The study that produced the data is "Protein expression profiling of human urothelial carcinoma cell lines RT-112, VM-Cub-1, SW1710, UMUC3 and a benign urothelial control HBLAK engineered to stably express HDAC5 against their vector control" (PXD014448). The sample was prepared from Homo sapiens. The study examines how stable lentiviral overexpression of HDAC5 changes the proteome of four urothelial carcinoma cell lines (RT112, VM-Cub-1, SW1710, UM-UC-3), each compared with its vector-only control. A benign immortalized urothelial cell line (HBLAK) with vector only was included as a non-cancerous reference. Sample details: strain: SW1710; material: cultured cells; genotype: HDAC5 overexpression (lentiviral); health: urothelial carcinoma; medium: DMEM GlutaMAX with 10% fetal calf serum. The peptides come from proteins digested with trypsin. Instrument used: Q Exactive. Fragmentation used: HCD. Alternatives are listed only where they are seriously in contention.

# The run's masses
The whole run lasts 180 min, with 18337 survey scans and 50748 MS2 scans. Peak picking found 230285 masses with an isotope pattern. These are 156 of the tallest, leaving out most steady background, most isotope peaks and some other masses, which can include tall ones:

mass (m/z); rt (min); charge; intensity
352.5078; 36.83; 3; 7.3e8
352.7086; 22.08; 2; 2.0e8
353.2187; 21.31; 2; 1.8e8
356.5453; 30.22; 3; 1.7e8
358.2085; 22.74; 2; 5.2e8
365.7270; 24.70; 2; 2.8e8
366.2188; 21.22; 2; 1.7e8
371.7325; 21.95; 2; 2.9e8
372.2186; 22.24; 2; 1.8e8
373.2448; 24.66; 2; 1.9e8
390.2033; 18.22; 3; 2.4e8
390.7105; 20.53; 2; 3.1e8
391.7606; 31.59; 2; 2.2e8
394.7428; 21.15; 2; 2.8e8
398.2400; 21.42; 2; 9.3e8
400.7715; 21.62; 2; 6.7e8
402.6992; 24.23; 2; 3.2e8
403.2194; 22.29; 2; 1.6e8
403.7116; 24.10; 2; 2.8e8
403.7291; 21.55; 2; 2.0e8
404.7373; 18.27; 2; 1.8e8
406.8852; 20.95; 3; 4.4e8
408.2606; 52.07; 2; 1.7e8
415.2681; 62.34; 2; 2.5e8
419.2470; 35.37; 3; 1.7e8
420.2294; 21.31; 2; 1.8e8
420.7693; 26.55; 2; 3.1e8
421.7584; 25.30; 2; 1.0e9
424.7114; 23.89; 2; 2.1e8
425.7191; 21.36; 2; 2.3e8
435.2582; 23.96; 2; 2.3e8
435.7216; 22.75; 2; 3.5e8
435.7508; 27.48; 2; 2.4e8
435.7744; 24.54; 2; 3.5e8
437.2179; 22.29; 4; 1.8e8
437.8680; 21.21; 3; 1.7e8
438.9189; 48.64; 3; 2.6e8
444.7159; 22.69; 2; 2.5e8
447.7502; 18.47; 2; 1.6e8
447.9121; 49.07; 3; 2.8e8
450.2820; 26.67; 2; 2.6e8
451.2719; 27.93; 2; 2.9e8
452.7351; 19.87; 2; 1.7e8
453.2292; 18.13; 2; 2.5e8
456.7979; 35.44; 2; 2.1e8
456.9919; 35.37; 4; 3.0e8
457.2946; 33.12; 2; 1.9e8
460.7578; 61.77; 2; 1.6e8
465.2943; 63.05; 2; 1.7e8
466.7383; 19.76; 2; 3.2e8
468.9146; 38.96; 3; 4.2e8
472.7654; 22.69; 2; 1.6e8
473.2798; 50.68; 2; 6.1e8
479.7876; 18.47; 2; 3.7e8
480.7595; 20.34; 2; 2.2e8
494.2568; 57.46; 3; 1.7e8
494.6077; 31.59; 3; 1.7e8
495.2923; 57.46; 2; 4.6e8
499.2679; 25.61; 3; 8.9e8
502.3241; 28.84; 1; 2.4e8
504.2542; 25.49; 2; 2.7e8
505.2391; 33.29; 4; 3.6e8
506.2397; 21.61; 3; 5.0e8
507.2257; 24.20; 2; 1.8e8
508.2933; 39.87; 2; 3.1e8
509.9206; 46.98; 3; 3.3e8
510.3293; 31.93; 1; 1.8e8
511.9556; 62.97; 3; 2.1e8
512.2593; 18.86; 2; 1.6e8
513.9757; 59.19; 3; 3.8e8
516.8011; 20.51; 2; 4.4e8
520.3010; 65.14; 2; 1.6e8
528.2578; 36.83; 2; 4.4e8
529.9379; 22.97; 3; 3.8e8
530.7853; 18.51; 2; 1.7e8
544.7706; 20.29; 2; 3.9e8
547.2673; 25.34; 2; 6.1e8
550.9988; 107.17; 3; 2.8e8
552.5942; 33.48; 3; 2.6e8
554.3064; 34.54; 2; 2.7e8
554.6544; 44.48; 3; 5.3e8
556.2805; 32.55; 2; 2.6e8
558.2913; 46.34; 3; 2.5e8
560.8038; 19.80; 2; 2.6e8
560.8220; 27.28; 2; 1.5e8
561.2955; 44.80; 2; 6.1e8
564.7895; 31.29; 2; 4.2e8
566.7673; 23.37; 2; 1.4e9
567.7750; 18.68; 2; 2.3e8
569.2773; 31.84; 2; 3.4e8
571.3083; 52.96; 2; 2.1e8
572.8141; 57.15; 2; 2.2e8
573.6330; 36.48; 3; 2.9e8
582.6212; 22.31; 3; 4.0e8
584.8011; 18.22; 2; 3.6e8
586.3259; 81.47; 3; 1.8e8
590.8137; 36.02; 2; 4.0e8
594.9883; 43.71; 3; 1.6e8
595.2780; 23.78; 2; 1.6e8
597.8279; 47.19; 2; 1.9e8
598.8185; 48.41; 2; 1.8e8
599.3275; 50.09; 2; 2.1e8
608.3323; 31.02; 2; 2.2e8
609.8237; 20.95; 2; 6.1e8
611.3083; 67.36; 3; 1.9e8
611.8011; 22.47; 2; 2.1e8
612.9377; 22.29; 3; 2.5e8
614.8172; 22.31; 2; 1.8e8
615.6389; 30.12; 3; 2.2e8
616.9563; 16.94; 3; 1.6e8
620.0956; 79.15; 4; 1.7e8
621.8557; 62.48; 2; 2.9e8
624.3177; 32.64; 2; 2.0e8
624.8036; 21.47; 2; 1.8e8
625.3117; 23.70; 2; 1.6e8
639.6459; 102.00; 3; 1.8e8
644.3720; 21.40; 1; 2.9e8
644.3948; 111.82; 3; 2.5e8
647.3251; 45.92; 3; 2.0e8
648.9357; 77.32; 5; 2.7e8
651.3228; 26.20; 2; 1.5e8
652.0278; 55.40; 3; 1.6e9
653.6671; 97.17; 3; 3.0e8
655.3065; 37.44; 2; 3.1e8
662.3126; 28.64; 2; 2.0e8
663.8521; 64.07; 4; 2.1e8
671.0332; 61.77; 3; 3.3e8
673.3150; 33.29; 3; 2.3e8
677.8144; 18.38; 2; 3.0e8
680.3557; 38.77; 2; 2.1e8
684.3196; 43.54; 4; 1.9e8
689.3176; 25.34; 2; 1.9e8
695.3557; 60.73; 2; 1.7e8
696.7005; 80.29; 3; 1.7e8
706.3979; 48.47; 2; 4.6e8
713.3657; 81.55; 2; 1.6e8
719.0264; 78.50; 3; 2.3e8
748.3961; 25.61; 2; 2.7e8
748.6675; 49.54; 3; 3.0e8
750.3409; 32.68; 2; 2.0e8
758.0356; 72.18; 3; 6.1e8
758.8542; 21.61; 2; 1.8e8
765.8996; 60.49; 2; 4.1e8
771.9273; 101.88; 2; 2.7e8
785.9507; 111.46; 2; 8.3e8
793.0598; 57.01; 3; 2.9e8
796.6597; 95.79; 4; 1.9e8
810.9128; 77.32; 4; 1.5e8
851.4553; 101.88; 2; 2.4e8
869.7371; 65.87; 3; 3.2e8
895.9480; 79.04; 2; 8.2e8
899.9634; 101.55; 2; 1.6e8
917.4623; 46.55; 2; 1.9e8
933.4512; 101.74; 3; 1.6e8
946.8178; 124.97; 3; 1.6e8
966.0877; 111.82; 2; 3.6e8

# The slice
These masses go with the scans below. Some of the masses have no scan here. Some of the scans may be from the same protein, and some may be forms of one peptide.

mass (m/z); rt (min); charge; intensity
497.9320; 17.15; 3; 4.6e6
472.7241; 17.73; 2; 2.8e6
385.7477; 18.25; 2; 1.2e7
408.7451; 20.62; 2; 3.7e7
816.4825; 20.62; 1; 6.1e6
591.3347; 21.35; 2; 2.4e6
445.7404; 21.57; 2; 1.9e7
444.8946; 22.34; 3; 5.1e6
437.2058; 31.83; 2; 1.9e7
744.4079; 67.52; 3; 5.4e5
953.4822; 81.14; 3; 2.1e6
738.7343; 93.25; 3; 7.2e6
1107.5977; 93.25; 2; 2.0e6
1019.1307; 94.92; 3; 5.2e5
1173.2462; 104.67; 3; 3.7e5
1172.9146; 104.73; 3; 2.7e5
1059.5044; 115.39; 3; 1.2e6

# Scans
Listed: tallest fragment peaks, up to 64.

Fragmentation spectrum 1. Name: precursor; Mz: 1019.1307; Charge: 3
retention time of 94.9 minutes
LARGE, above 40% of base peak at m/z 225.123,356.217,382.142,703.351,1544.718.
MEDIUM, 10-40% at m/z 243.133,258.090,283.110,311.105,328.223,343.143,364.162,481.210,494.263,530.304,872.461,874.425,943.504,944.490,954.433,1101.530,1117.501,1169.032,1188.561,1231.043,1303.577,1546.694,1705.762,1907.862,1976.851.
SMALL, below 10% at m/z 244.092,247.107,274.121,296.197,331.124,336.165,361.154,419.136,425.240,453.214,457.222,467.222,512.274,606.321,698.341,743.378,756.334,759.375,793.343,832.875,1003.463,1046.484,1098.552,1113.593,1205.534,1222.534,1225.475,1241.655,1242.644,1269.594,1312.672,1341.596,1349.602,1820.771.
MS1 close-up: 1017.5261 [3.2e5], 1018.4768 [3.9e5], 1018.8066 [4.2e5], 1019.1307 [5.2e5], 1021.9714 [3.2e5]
Assigned peaks: y_6+ = 606.32 | y_7+ = 743.38 | y_8+ = 874.43 | y_9+ = 1003.46 | y_10+ = 1117.50 | y_11+ = 1303.58 | y_15+ = 1705.76 | y_16+ = 1820.77 | y_18+ = 1976.85 | y_23++ = 1231.04 | b_2+ = 311.11 | b_3+ = 382.14 | b_4+ = 481.21 | b_13+ = 1349.60 | y_23-NH3++ = 1222.53 | b_2-CH4SO+ = 247.11 | a_2+ = 283.11 | a_4+ = 453.21 | int. DSDT = 419.14
Shortlist: {"M(ox)YAVLPC(cam)GGIGVDSDTVWNEMHSSSAVR picked at isotope +1": "90%"}
From: Histone deacetylase 5 (HDAC5, Q9UQL6)

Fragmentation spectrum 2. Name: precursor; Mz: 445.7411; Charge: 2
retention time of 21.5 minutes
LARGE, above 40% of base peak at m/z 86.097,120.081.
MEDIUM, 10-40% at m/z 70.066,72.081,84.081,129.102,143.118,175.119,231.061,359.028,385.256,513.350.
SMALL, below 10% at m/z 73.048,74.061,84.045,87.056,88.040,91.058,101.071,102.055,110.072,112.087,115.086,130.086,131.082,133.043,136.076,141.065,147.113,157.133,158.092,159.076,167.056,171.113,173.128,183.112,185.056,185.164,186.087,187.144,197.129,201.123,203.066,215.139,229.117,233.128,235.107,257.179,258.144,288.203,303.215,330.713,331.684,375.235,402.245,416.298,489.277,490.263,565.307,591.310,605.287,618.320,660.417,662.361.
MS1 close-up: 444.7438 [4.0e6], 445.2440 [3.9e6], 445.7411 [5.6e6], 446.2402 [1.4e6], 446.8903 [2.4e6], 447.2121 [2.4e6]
Assigned peaks: y_1+ = 147.11 | y_2+ = 303.22 | y_3+ = 416.30 | y_4+ = 513.35 | y_4++ = 257.18 | y_5+ = 660.42 | y_5++ = 330.71 | b_2+ = 231.06 | y_1-H2O+ = 129.10 | y_1-NH3+ = 130.09 | a_1+ = 88.04 | a_2+ = 203.07 | imm(P) = 70.07 | imm(K-NH3) = 84.08 | imm(L/I) = 86.10 | imm(R-NH3) = 112.09 | imm(F) = 120.08
Shortlist: {"DDFPLRK": "98%"}
From: Histone deacetylase 5 (HDAC5, Q9UQL6) (or a close relative)

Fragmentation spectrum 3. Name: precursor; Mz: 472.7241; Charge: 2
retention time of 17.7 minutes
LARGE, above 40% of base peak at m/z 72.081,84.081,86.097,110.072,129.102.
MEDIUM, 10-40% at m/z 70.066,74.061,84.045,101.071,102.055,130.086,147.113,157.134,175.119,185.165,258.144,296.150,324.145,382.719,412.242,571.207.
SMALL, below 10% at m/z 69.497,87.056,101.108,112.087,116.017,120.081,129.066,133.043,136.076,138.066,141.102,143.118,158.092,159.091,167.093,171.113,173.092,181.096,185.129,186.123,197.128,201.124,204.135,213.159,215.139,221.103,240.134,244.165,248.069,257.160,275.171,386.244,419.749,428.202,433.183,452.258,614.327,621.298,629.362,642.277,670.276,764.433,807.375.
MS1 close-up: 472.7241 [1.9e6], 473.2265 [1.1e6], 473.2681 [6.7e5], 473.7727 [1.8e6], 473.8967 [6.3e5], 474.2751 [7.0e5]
Assigned peaks: y_1+ = 147.11 | y_2+ = 275.17 | y_5+ = 621.30 | y_6+ = 807.38 | b_2+ = 324.15 | b_4+ = 571.21 | b_5+ = 670.28 | y_1-H2O+ = 129.10 | y_1-NH3+ = 130.09 | y_2-H2O+ = 257.16 | y_2-NH3+ = 258.14 | a_2+ = 296.15 | a_5+ = 642.28 | imm(V) = 72.08 | imm(Q-NH3) = 84.05 | imm(K-NH3) = 84.08 | imm(Q) = 101.07 | imm(K) = 101.11 | imm(H) = 110.07 | imm(C(cam)) = 133.04 | imm(W) = 159.09
Shortlist: {"HWSC(cam)VQK": "99%"}
From: Histone deacetylase 5 (HDAC5, Q9UQL6)

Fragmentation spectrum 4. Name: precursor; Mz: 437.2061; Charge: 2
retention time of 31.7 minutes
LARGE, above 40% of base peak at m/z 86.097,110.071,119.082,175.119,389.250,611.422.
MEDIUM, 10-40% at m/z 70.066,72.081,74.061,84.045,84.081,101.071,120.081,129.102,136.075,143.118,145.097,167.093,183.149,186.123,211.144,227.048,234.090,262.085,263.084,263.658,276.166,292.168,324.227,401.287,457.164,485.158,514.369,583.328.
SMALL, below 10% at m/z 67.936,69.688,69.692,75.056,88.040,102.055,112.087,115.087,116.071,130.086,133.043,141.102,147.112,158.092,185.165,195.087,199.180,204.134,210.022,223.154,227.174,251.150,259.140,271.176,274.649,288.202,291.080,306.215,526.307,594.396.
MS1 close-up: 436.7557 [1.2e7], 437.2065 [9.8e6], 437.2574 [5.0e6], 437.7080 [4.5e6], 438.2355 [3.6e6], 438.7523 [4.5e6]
Assigned peaks: y_1+ = 175.12 | y_2+ = 276.17 | y_3+ = 389.25 | y_4+ = 526.31 | y_4++ = 263.66 | y_5+ = 583.33 | y_5++ = 292.17 | b_2+ = 291.08 | b_4+ = 485.16 | y_1-NH3+ = 158.09 | y_2-NH3+ = 259.14 | a_2+ = 263.08 | a_4+ = 457.16 | imm(T) = 74.06 | imm(L/I) = 86.10 | imm(H) = 110.07 | imm(R-NH3) = 112.09 | imm(F) = 120.08
Shortlist: {"C(pyrocam)FGHLTR": "75%"}
From: Histone deacetylase 5 (HDAC5, Q9UQL6), if the peptide is right

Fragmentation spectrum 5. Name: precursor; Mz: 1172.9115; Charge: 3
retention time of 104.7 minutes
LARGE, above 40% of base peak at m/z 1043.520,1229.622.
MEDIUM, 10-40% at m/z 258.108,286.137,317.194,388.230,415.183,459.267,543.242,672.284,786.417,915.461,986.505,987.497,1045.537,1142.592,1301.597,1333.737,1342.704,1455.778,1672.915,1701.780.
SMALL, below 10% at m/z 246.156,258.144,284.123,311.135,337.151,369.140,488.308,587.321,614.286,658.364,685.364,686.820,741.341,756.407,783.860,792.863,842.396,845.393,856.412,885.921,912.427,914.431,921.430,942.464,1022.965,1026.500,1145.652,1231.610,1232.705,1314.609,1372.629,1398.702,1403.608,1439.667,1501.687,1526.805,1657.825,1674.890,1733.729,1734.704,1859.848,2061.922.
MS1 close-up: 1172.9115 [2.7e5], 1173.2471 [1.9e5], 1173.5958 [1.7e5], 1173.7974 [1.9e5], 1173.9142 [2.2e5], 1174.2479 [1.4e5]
Assigned peaks: y_2+ = 246.16 | y_3+ = 317.19 | y_4+ = 388.23 | y_5+ = 459.27 | y_6+ = 587.32 | y_7+ = 658.36 | y_8+ = 786.42 | y_9+ = 915.46 | y_10+ = 986.51 | y_12+ = 1142.59 | y_13+ = 1229.62 | y_14+ = 1342.70 | y_15+ = 1455.78 | y_16+ = 1526.81 | b_6+ = 685.36 | b_7+ = 756.41 | b_9+ = 942.46 | b_10+ = 1043.52 | b_12+ = 1301.60 | b_13+ = 1372.63 | b_13++ = 686.82 | b_14+ = 1501.69 | b_16+ = 1701.78 | b_18+ = 1859.85 | b_20+ = 2061.92 | b_10-NH3+ = 1026.50 | b_15-H2O++ = 792.86 | b_16-H2O++ = 842.40 | b_17-H2O++ = 885.92 | b_18-H2O++ = 921.43 | b_20-NH3++ = 1022.97 | int. EQ = 258.11 | int. VSA = 258.14
Shortlist: {"SLREAQAGETEEAETVSAMALLSVGAEQAQAAAAR": "99%"}
From: Histone deacetylase 5 (HDAC5, Q9UQL6)

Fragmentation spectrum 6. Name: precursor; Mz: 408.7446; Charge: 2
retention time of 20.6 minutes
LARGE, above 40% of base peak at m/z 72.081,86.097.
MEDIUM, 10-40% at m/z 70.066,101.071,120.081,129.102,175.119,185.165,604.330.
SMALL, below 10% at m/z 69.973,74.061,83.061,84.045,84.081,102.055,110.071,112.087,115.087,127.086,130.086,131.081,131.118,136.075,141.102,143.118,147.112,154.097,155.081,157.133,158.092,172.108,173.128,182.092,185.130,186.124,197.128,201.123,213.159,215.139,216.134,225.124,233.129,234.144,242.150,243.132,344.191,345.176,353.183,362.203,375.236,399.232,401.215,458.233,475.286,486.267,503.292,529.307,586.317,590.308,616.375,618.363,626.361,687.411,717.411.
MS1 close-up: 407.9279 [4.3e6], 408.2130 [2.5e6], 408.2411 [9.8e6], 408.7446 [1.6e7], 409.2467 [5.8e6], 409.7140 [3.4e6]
Assigned peaks: y_1+ = 147.11 | y_2+ = 234.14 | y_3+ = 362.20 | y_4+ = 475.29 | y_5+ = 604.33 | y_6+ = 717.41 | b_2+ = 213.16 | y_1-H2O+ = 129.10 | y_1-NH3+ = 130.09 | y_2-H2O+ = 216.13 | y_3-H2O+ = 344.19 | y_3-NH3+ = 345.18 | y_5-H2O+ = 586.32 | a_2+ = 185.17 | int. IE-CO = 215.14 | int. IE-H2O = 225.12 | int. IQ = 242.15 | int. IE = 243.13 | imm(V) = 72.08 | imm(E-H2O) = 84.05 | imm(K-NH3) = 84.08 | imm(L/I) = 86.10 | imm(Q) = 101.07 | imm(E) = 102.06
Shortlist: {"VIEIQSK": "99%"}
From: Histone deacetylase 5 (HDAC5, Q9UQL6)

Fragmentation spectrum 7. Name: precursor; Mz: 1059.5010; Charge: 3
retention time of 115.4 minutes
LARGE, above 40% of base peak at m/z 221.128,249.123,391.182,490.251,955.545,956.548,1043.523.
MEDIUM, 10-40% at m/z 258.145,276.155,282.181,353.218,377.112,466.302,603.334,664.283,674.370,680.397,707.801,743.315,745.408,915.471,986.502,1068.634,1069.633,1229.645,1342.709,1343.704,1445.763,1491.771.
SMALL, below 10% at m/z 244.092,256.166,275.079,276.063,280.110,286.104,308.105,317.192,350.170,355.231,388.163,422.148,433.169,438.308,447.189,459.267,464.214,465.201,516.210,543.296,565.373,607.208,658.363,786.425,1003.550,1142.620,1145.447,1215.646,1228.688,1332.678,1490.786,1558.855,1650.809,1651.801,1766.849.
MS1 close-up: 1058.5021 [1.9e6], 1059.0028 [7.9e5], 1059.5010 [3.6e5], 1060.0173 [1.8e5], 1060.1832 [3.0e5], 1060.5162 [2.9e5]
Relative to scan 5, the neutral mass is about 340.23 Da lighter. Recurring here: scan 5's y_3+, y_5+, y_7+, y_8+, y_9+, y_10+ and y_14+.
Assigned peaks: y_3+ = 317.19 | y_5+ = 459.27 | y_7+ = 658.36 | y_8+ = 786.43 | y_9+ = 915.47 | y_10+ = 986.50 | y_11+ = 1043.52 | y_14+ = 1342.71 | b_11+ = 1145.45 | y_14+ iso1 = 1343.70
Shortlist: {"EAQAGETEEAETVSAM(ox)ALLSVGAEQAQAAAAR": "90%"}
From: Histone deacetylase 5 (HDAC5, Q9UQL6)

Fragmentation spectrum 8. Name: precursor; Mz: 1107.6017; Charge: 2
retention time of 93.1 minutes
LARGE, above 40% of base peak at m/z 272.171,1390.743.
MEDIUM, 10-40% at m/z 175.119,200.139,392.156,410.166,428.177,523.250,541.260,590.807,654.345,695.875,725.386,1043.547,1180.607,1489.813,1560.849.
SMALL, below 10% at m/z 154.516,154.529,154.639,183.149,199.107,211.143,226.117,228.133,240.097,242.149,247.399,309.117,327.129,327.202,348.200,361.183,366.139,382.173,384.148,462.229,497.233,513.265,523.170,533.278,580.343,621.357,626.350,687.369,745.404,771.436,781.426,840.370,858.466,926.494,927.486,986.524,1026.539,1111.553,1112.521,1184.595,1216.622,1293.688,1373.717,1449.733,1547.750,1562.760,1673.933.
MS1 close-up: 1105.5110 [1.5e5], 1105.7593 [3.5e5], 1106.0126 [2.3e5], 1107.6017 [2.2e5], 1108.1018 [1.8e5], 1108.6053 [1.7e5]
Assigned peaks: y_1+ = 175.12 | y_3+ = 361.18 | y_4+ = 462.23 | y_7+ = 771.44 | y_8+ = 858.47 | y_9+ = 986.52 | y_10+ = 1043.55 | y_11+ = 1180.61 | y_11++ = 590.81 | y_12+ = 1293.69 | y_13+ = 1390.74 | y_13++ = 695.88 | y_14+ = 1489.81 | y_14++ = 745.40 | y_15+ = 1560.85 | y_16+ = 1673.93 | b_2+ = 240.10 | b_3+ = 327.13 | b_4+ = 428.18 | b_5+ = 541.26 | b_6+ = 654.35 | b_7+ = 725.39 | y_13-NH3+ = 1373.72 | b_3-H2O+ = 309.12 | b_4-H2O+ = 410.17 | b_5-H2O+ = 523.25 | a_5+ = 513.27 | a_6+ = 626.35 | int. PL-CO = 183.15 | int. PL = 211.14 | int. PLH = 348.20
Shortlist: {"(pyro)-QQSTLIAVPLHGQSPLVTGER": "99%"}
From: Histone deacetylase 5 (HDAC5, Q9UQL6)

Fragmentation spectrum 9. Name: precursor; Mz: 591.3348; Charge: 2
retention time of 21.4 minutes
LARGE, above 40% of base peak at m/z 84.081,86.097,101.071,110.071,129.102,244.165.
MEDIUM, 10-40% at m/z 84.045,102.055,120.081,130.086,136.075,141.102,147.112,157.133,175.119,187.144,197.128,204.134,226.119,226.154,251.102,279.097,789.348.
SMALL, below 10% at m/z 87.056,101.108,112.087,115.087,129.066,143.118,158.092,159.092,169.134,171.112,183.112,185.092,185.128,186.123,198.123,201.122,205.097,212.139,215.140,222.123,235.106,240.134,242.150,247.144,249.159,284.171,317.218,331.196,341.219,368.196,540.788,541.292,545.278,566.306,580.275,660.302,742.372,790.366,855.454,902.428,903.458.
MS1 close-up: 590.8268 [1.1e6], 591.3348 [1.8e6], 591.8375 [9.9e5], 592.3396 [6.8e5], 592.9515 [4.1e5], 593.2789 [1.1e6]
Assigned peaks: y_1+ = 147.11 | y_2+ = 204.13 | y_3+ = 317.22 | b_2+ = 240.13 | b_3+ = 368.20 | y_1-H2O+ = 129.10 | y_1-NH3+ = 130.09 | y_2-H2O+ = 186.12 | b_2-H2O+ = 222.12 | a_1+ = 84.05 | a_2+ = 212.14 | imm(K-NH3) = 84.08 | imm(L/I) = 86.10 | imm(Q) = 101.07 | imm(K) = 101.11
Shortlist: {"(pyro)-QKQQQLQLGK": "99%"}
From: Histone deacetylase 5 (HDAC5, Q9UQL6)

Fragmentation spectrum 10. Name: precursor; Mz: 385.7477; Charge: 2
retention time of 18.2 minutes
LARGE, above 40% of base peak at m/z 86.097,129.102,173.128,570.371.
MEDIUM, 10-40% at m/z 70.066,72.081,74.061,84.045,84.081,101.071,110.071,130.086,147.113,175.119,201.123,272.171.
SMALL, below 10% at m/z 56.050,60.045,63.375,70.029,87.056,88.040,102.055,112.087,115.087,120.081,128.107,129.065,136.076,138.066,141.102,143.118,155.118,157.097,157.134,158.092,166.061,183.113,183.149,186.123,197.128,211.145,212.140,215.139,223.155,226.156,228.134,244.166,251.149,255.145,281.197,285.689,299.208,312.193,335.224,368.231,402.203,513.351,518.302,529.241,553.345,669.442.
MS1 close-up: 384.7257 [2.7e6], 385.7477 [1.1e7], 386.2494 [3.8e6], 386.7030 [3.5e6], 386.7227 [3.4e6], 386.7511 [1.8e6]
Assigned peaks: y_1+ = 175.12 | y_2+ = 272.17 | y_4+ = 513.35 | y_5+ = 570.37 | y_5++ = 285.69 | y_6+ = 669.44 | y_6++ = 335.22 | b_2+ = 201.12 | y_1-NH3+ = 158.09 | y_2-NH3+ = 255.15 | y_5-NH3+ = 553.35 | b_2-H2O+ = 183.11 | b_4-H2O+ = 368.23 | a_1+ = 74.06 | a_2+ = 173.13 | int. VG-CO = 129.10 | int. VG = 157.10 | int. LP-CO = 183.15 | int. GK = 186.12 | int. LP = 211.15 | int. GKL = 299.21 | imm(P) = 70.07 | imm(V) = 72.08 | imm(K-NH3) = 84.08 | imm(L/I) = 86.10 | imm(R-NH3) = 112.09
Shortlist: {"TVGKLPR": "98%"}
From: Histone deacetylase 5 (HDAC5, Q9UQL6)

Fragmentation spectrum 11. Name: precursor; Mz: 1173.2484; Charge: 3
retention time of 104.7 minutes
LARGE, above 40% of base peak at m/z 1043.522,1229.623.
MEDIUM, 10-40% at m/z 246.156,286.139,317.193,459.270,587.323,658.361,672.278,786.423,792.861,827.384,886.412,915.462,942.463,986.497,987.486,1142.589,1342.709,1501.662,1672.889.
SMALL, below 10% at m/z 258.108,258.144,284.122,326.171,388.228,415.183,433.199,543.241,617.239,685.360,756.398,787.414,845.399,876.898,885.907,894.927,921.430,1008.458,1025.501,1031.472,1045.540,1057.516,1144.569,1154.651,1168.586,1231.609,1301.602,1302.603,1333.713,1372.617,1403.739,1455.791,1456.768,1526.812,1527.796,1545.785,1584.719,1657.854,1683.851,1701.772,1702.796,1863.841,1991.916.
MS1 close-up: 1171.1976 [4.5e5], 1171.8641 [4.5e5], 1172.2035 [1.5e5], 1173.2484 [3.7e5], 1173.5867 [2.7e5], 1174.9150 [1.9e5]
Assigned peaks: y_2+ = 246.16 | y_3+ = 317.19 | y_4+ = 388.23 | y_5+ = 459.27 | y_6+ = 587.32 | y_7+ = 658.36 | y_8+ = 786.42 | y_9+ = 915.46 | y_10+ = 986.50 | y_12+ = 1142.59 | y_13+ = 1229.62 | y_14+ = 1342.71 | y_15+ = 1455.79 | y_16+ = 1526.81 | y_17+ = 1657.85 | b_6+ = 685.36 | b_7+ = 756.40 | b_9+ = 942.46 | b_10+ = 1043.52 | b_12+ = 1301.60 | b_13+ = 1372.62 | b_14+ = 1501.66 | b_16+ = 1701.77 | b_17++ = 894.93 | b_20++ = 1031.47 | b_22++ = 1144.57 | b_10-H2O+ = 1025.50 | b_15-H2O+ = 1584.72 | b_15-H2O++ = 792.86 | b_17-H2O++ = 885.91 | b_17-NH3++ = 886.41 | b_18-H2O++ = 921.43 | int. EQ = 258.11 | int. VSA = 258.14 | b_12+ iso1 = 1302.60
Shortlist: {"SLREAQAGETEEAETVSAMALLSVGAEQAQAAAAR picked at isotope +1": "99%"}
From: Histone deacetylase 5 (HDAC5, Q9UQL6)

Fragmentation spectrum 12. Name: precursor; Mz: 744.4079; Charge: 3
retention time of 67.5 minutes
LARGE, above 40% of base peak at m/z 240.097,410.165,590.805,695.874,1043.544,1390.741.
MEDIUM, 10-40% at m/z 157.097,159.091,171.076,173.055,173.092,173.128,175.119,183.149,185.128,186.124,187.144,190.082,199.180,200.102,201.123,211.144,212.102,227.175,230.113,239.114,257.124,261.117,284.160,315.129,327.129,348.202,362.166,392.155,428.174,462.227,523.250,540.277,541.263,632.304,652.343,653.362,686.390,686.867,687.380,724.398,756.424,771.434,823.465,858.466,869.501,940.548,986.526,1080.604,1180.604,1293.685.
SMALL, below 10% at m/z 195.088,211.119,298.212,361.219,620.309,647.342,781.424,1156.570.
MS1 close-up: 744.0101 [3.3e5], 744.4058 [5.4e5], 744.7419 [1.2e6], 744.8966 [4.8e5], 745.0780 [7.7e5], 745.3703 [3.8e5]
Compared with scan 8, this peptide measures about 17.01 Da heavier. The peaks in common include that scan's y_8+, y_9+, y_10+, y_11+, y_11++, y_12+, y_13+ and y_13++.
Assigned peaks: y_1+ = 175.12 | y_4+ = 462.23 | y_7+ = 771.43 | y_8+ = 858.47 | y_9+ = 986.53 | y_10+ = 1043.54 | y_11+ = 1180.60 | y_11++ = 590.81 | y_12+ = 1293.69 | y_12++ = 647.34 | y_13+ = 1390.74 | y_13++ = 695.87 | b_2+ = 257.12 | b_13++ = 687.38 | y_13-H2O++ = 686.87 | b_2-H2O+ = 239.11 | b_2-NH3+ = 240.10 | b_3-NH3+ = 327.13 | b_4-NH3+ = 428.17 | b_5-H2O+ = 540.28 | b_5-NH3+ = 541.26 | b_6-H2O+ = 653.36 | b_7-H2O+ = 724.40 | b_8-H2O+ = 823.47 | int. VT-CO = 173.13 | int. PL-CO = 183.15 | int. IA = 185.13 | int. HG = 195.09 | int. LI-CO = 199.18 | int. VT = 201.12 | int. PL = 211.14 | int. LI = 227.18 | int. LIA = 298.21 | int. PLH = 348.20
Shortlist: {"QQSTLIAVPLHGQSPLVTGER": "99%"}
From: Histone deacetylase 5 (HDAC5, Q9UQL6)

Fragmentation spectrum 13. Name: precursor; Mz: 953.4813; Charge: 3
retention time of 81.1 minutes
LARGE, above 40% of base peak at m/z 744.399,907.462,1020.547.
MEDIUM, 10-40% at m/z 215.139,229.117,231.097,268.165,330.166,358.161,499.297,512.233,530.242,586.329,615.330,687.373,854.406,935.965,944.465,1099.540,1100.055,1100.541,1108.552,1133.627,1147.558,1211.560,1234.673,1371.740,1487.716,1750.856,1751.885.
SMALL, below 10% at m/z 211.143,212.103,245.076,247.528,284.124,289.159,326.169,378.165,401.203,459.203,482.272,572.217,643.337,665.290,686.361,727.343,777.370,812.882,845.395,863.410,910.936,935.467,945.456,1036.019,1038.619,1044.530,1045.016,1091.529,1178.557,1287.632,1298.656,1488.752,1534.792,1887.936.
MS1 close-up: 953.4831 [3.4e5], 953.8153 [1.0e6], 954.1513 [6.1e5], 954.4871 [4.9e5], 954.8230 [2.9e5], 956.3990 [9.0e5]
Assigned peaks: y_2+ = 289.16 | y_4+ = 499.30 | y_5+ = 586.33 | y_6+ = 687.37 | y_7+ = 744.40 | y_8+ = 907.46 | y_9+ = 1020.55 | y_10+ = 1133.63 | y_11+ = 1234.67 | y_12+ = 1371.74 | y_12++ = 686.36 | y_13+ = 1534.79 | y_15+ = 1750.86 | y_16+ = 1887.94 | y_16++ = 944.47 | y_18++ = 1044.53 | b_4+ = 401.20 | b_5+ = 530.24 | b_6+ = 643.34 | b_10+ = 1108.55 | b_13+ = 1487.72 | b_14++ = 812.88 | b_15++ = 863.41 | y_4-NH3+ = 482.27 | y_16-H2O++ = 935.47 | y_16-NH3++ = 935.97 | y_18-NH3++ = 1036.02 | y_19-H2O++ = 1099.54 | y_19-NH3++ = 1100.06 | b_3-H2O+ = 268.17 | b_5-H2O+ = 512.23 | b_10-NH3+ = 1091.53 | b_11-NH3+ = 1178.56 | b_15-H2O++ = 854.41 | b_16-H2O++ = 910.94 | a_6+ = 615.33 | int. PL = 211.14 | int. TL = 215.14 | int. LD = 229.12 | int. DE = 245.08 | int. TLD = 330.17 | int. LDE = 358.16 | int. TLDE = 459.20
Shortlist: {"ATLDEIQTVHSEYHTLLYGTSPLNR": "99%"}
From: Histone deacetylase 5 (HDAC5, Q9UQL6)

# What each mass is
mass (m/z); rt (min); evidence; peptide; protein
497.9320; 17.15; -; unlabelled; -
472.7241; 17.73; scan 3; HWSC(cam)VQK; HDAC5
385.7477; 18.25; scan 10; TVGKLPR; HDAC5
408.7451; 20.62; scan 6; VIEIQSK; HDAC5
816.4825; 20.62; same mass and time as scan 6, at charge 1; VIEIQSK; HDAC5
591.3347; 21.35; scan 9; (pyro)-QKQQQLQLGK; HDAC5
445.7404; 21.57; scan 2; DDFPLRK; HDAC5 (or a close relative)
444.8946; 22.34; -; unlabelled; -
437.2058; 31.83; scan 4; C(pyrocam)FGHLTR (uncertain); HDAC5, if the peptide is right
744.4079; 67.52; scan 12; QQSTLIAVPLHGQSPLVTGER; HDAC5
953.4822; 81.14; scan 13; ATLDEIQTVHSEYHTLLYGTSPLNR; HDAC5
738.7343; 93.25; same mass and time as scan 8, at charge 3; (pyro)-QQSTLIAVPLHGQSPLVTGER; HDAC5
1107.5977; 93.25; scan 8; (pyro)-QQSTLIAVPLHGQSPLVTGER; HDAC5
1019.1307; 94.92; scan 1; M(ox)YAVLPC(cam)GGIGVDSDTVWNEMHSSSAVR picked at isotope +1; HDAC5
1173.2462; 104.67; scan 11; SLREAQAGETEEAETVSAMALLSVGAEQAQAAAAR picked at isotope +1; HDAC5
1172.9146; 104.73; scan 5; SLREAQAGETEEAETVSAMALLSVGAEQAQAAAAR; HDAC5
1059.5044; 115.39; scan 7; EAQAGETEEAETVSAM(ox)ALLSVGAEQAQAAAAR; HDAC5

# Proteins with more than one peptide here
- Scans 1, 2, 3, 5, 6, 7, 8, 9, 10, 11, 12 and 13: 10 peptides of Histone deacetylase 5 (HDAC5, Q9UQL6). These scans cover residues 250-256, 456-476, 483-489, 524-533, 735-759, 775-802, 1050-1063 and 1071-1105 of its 1122 residues. 1 of the peptides could also come from a close relative. Scan 4 may belong here too.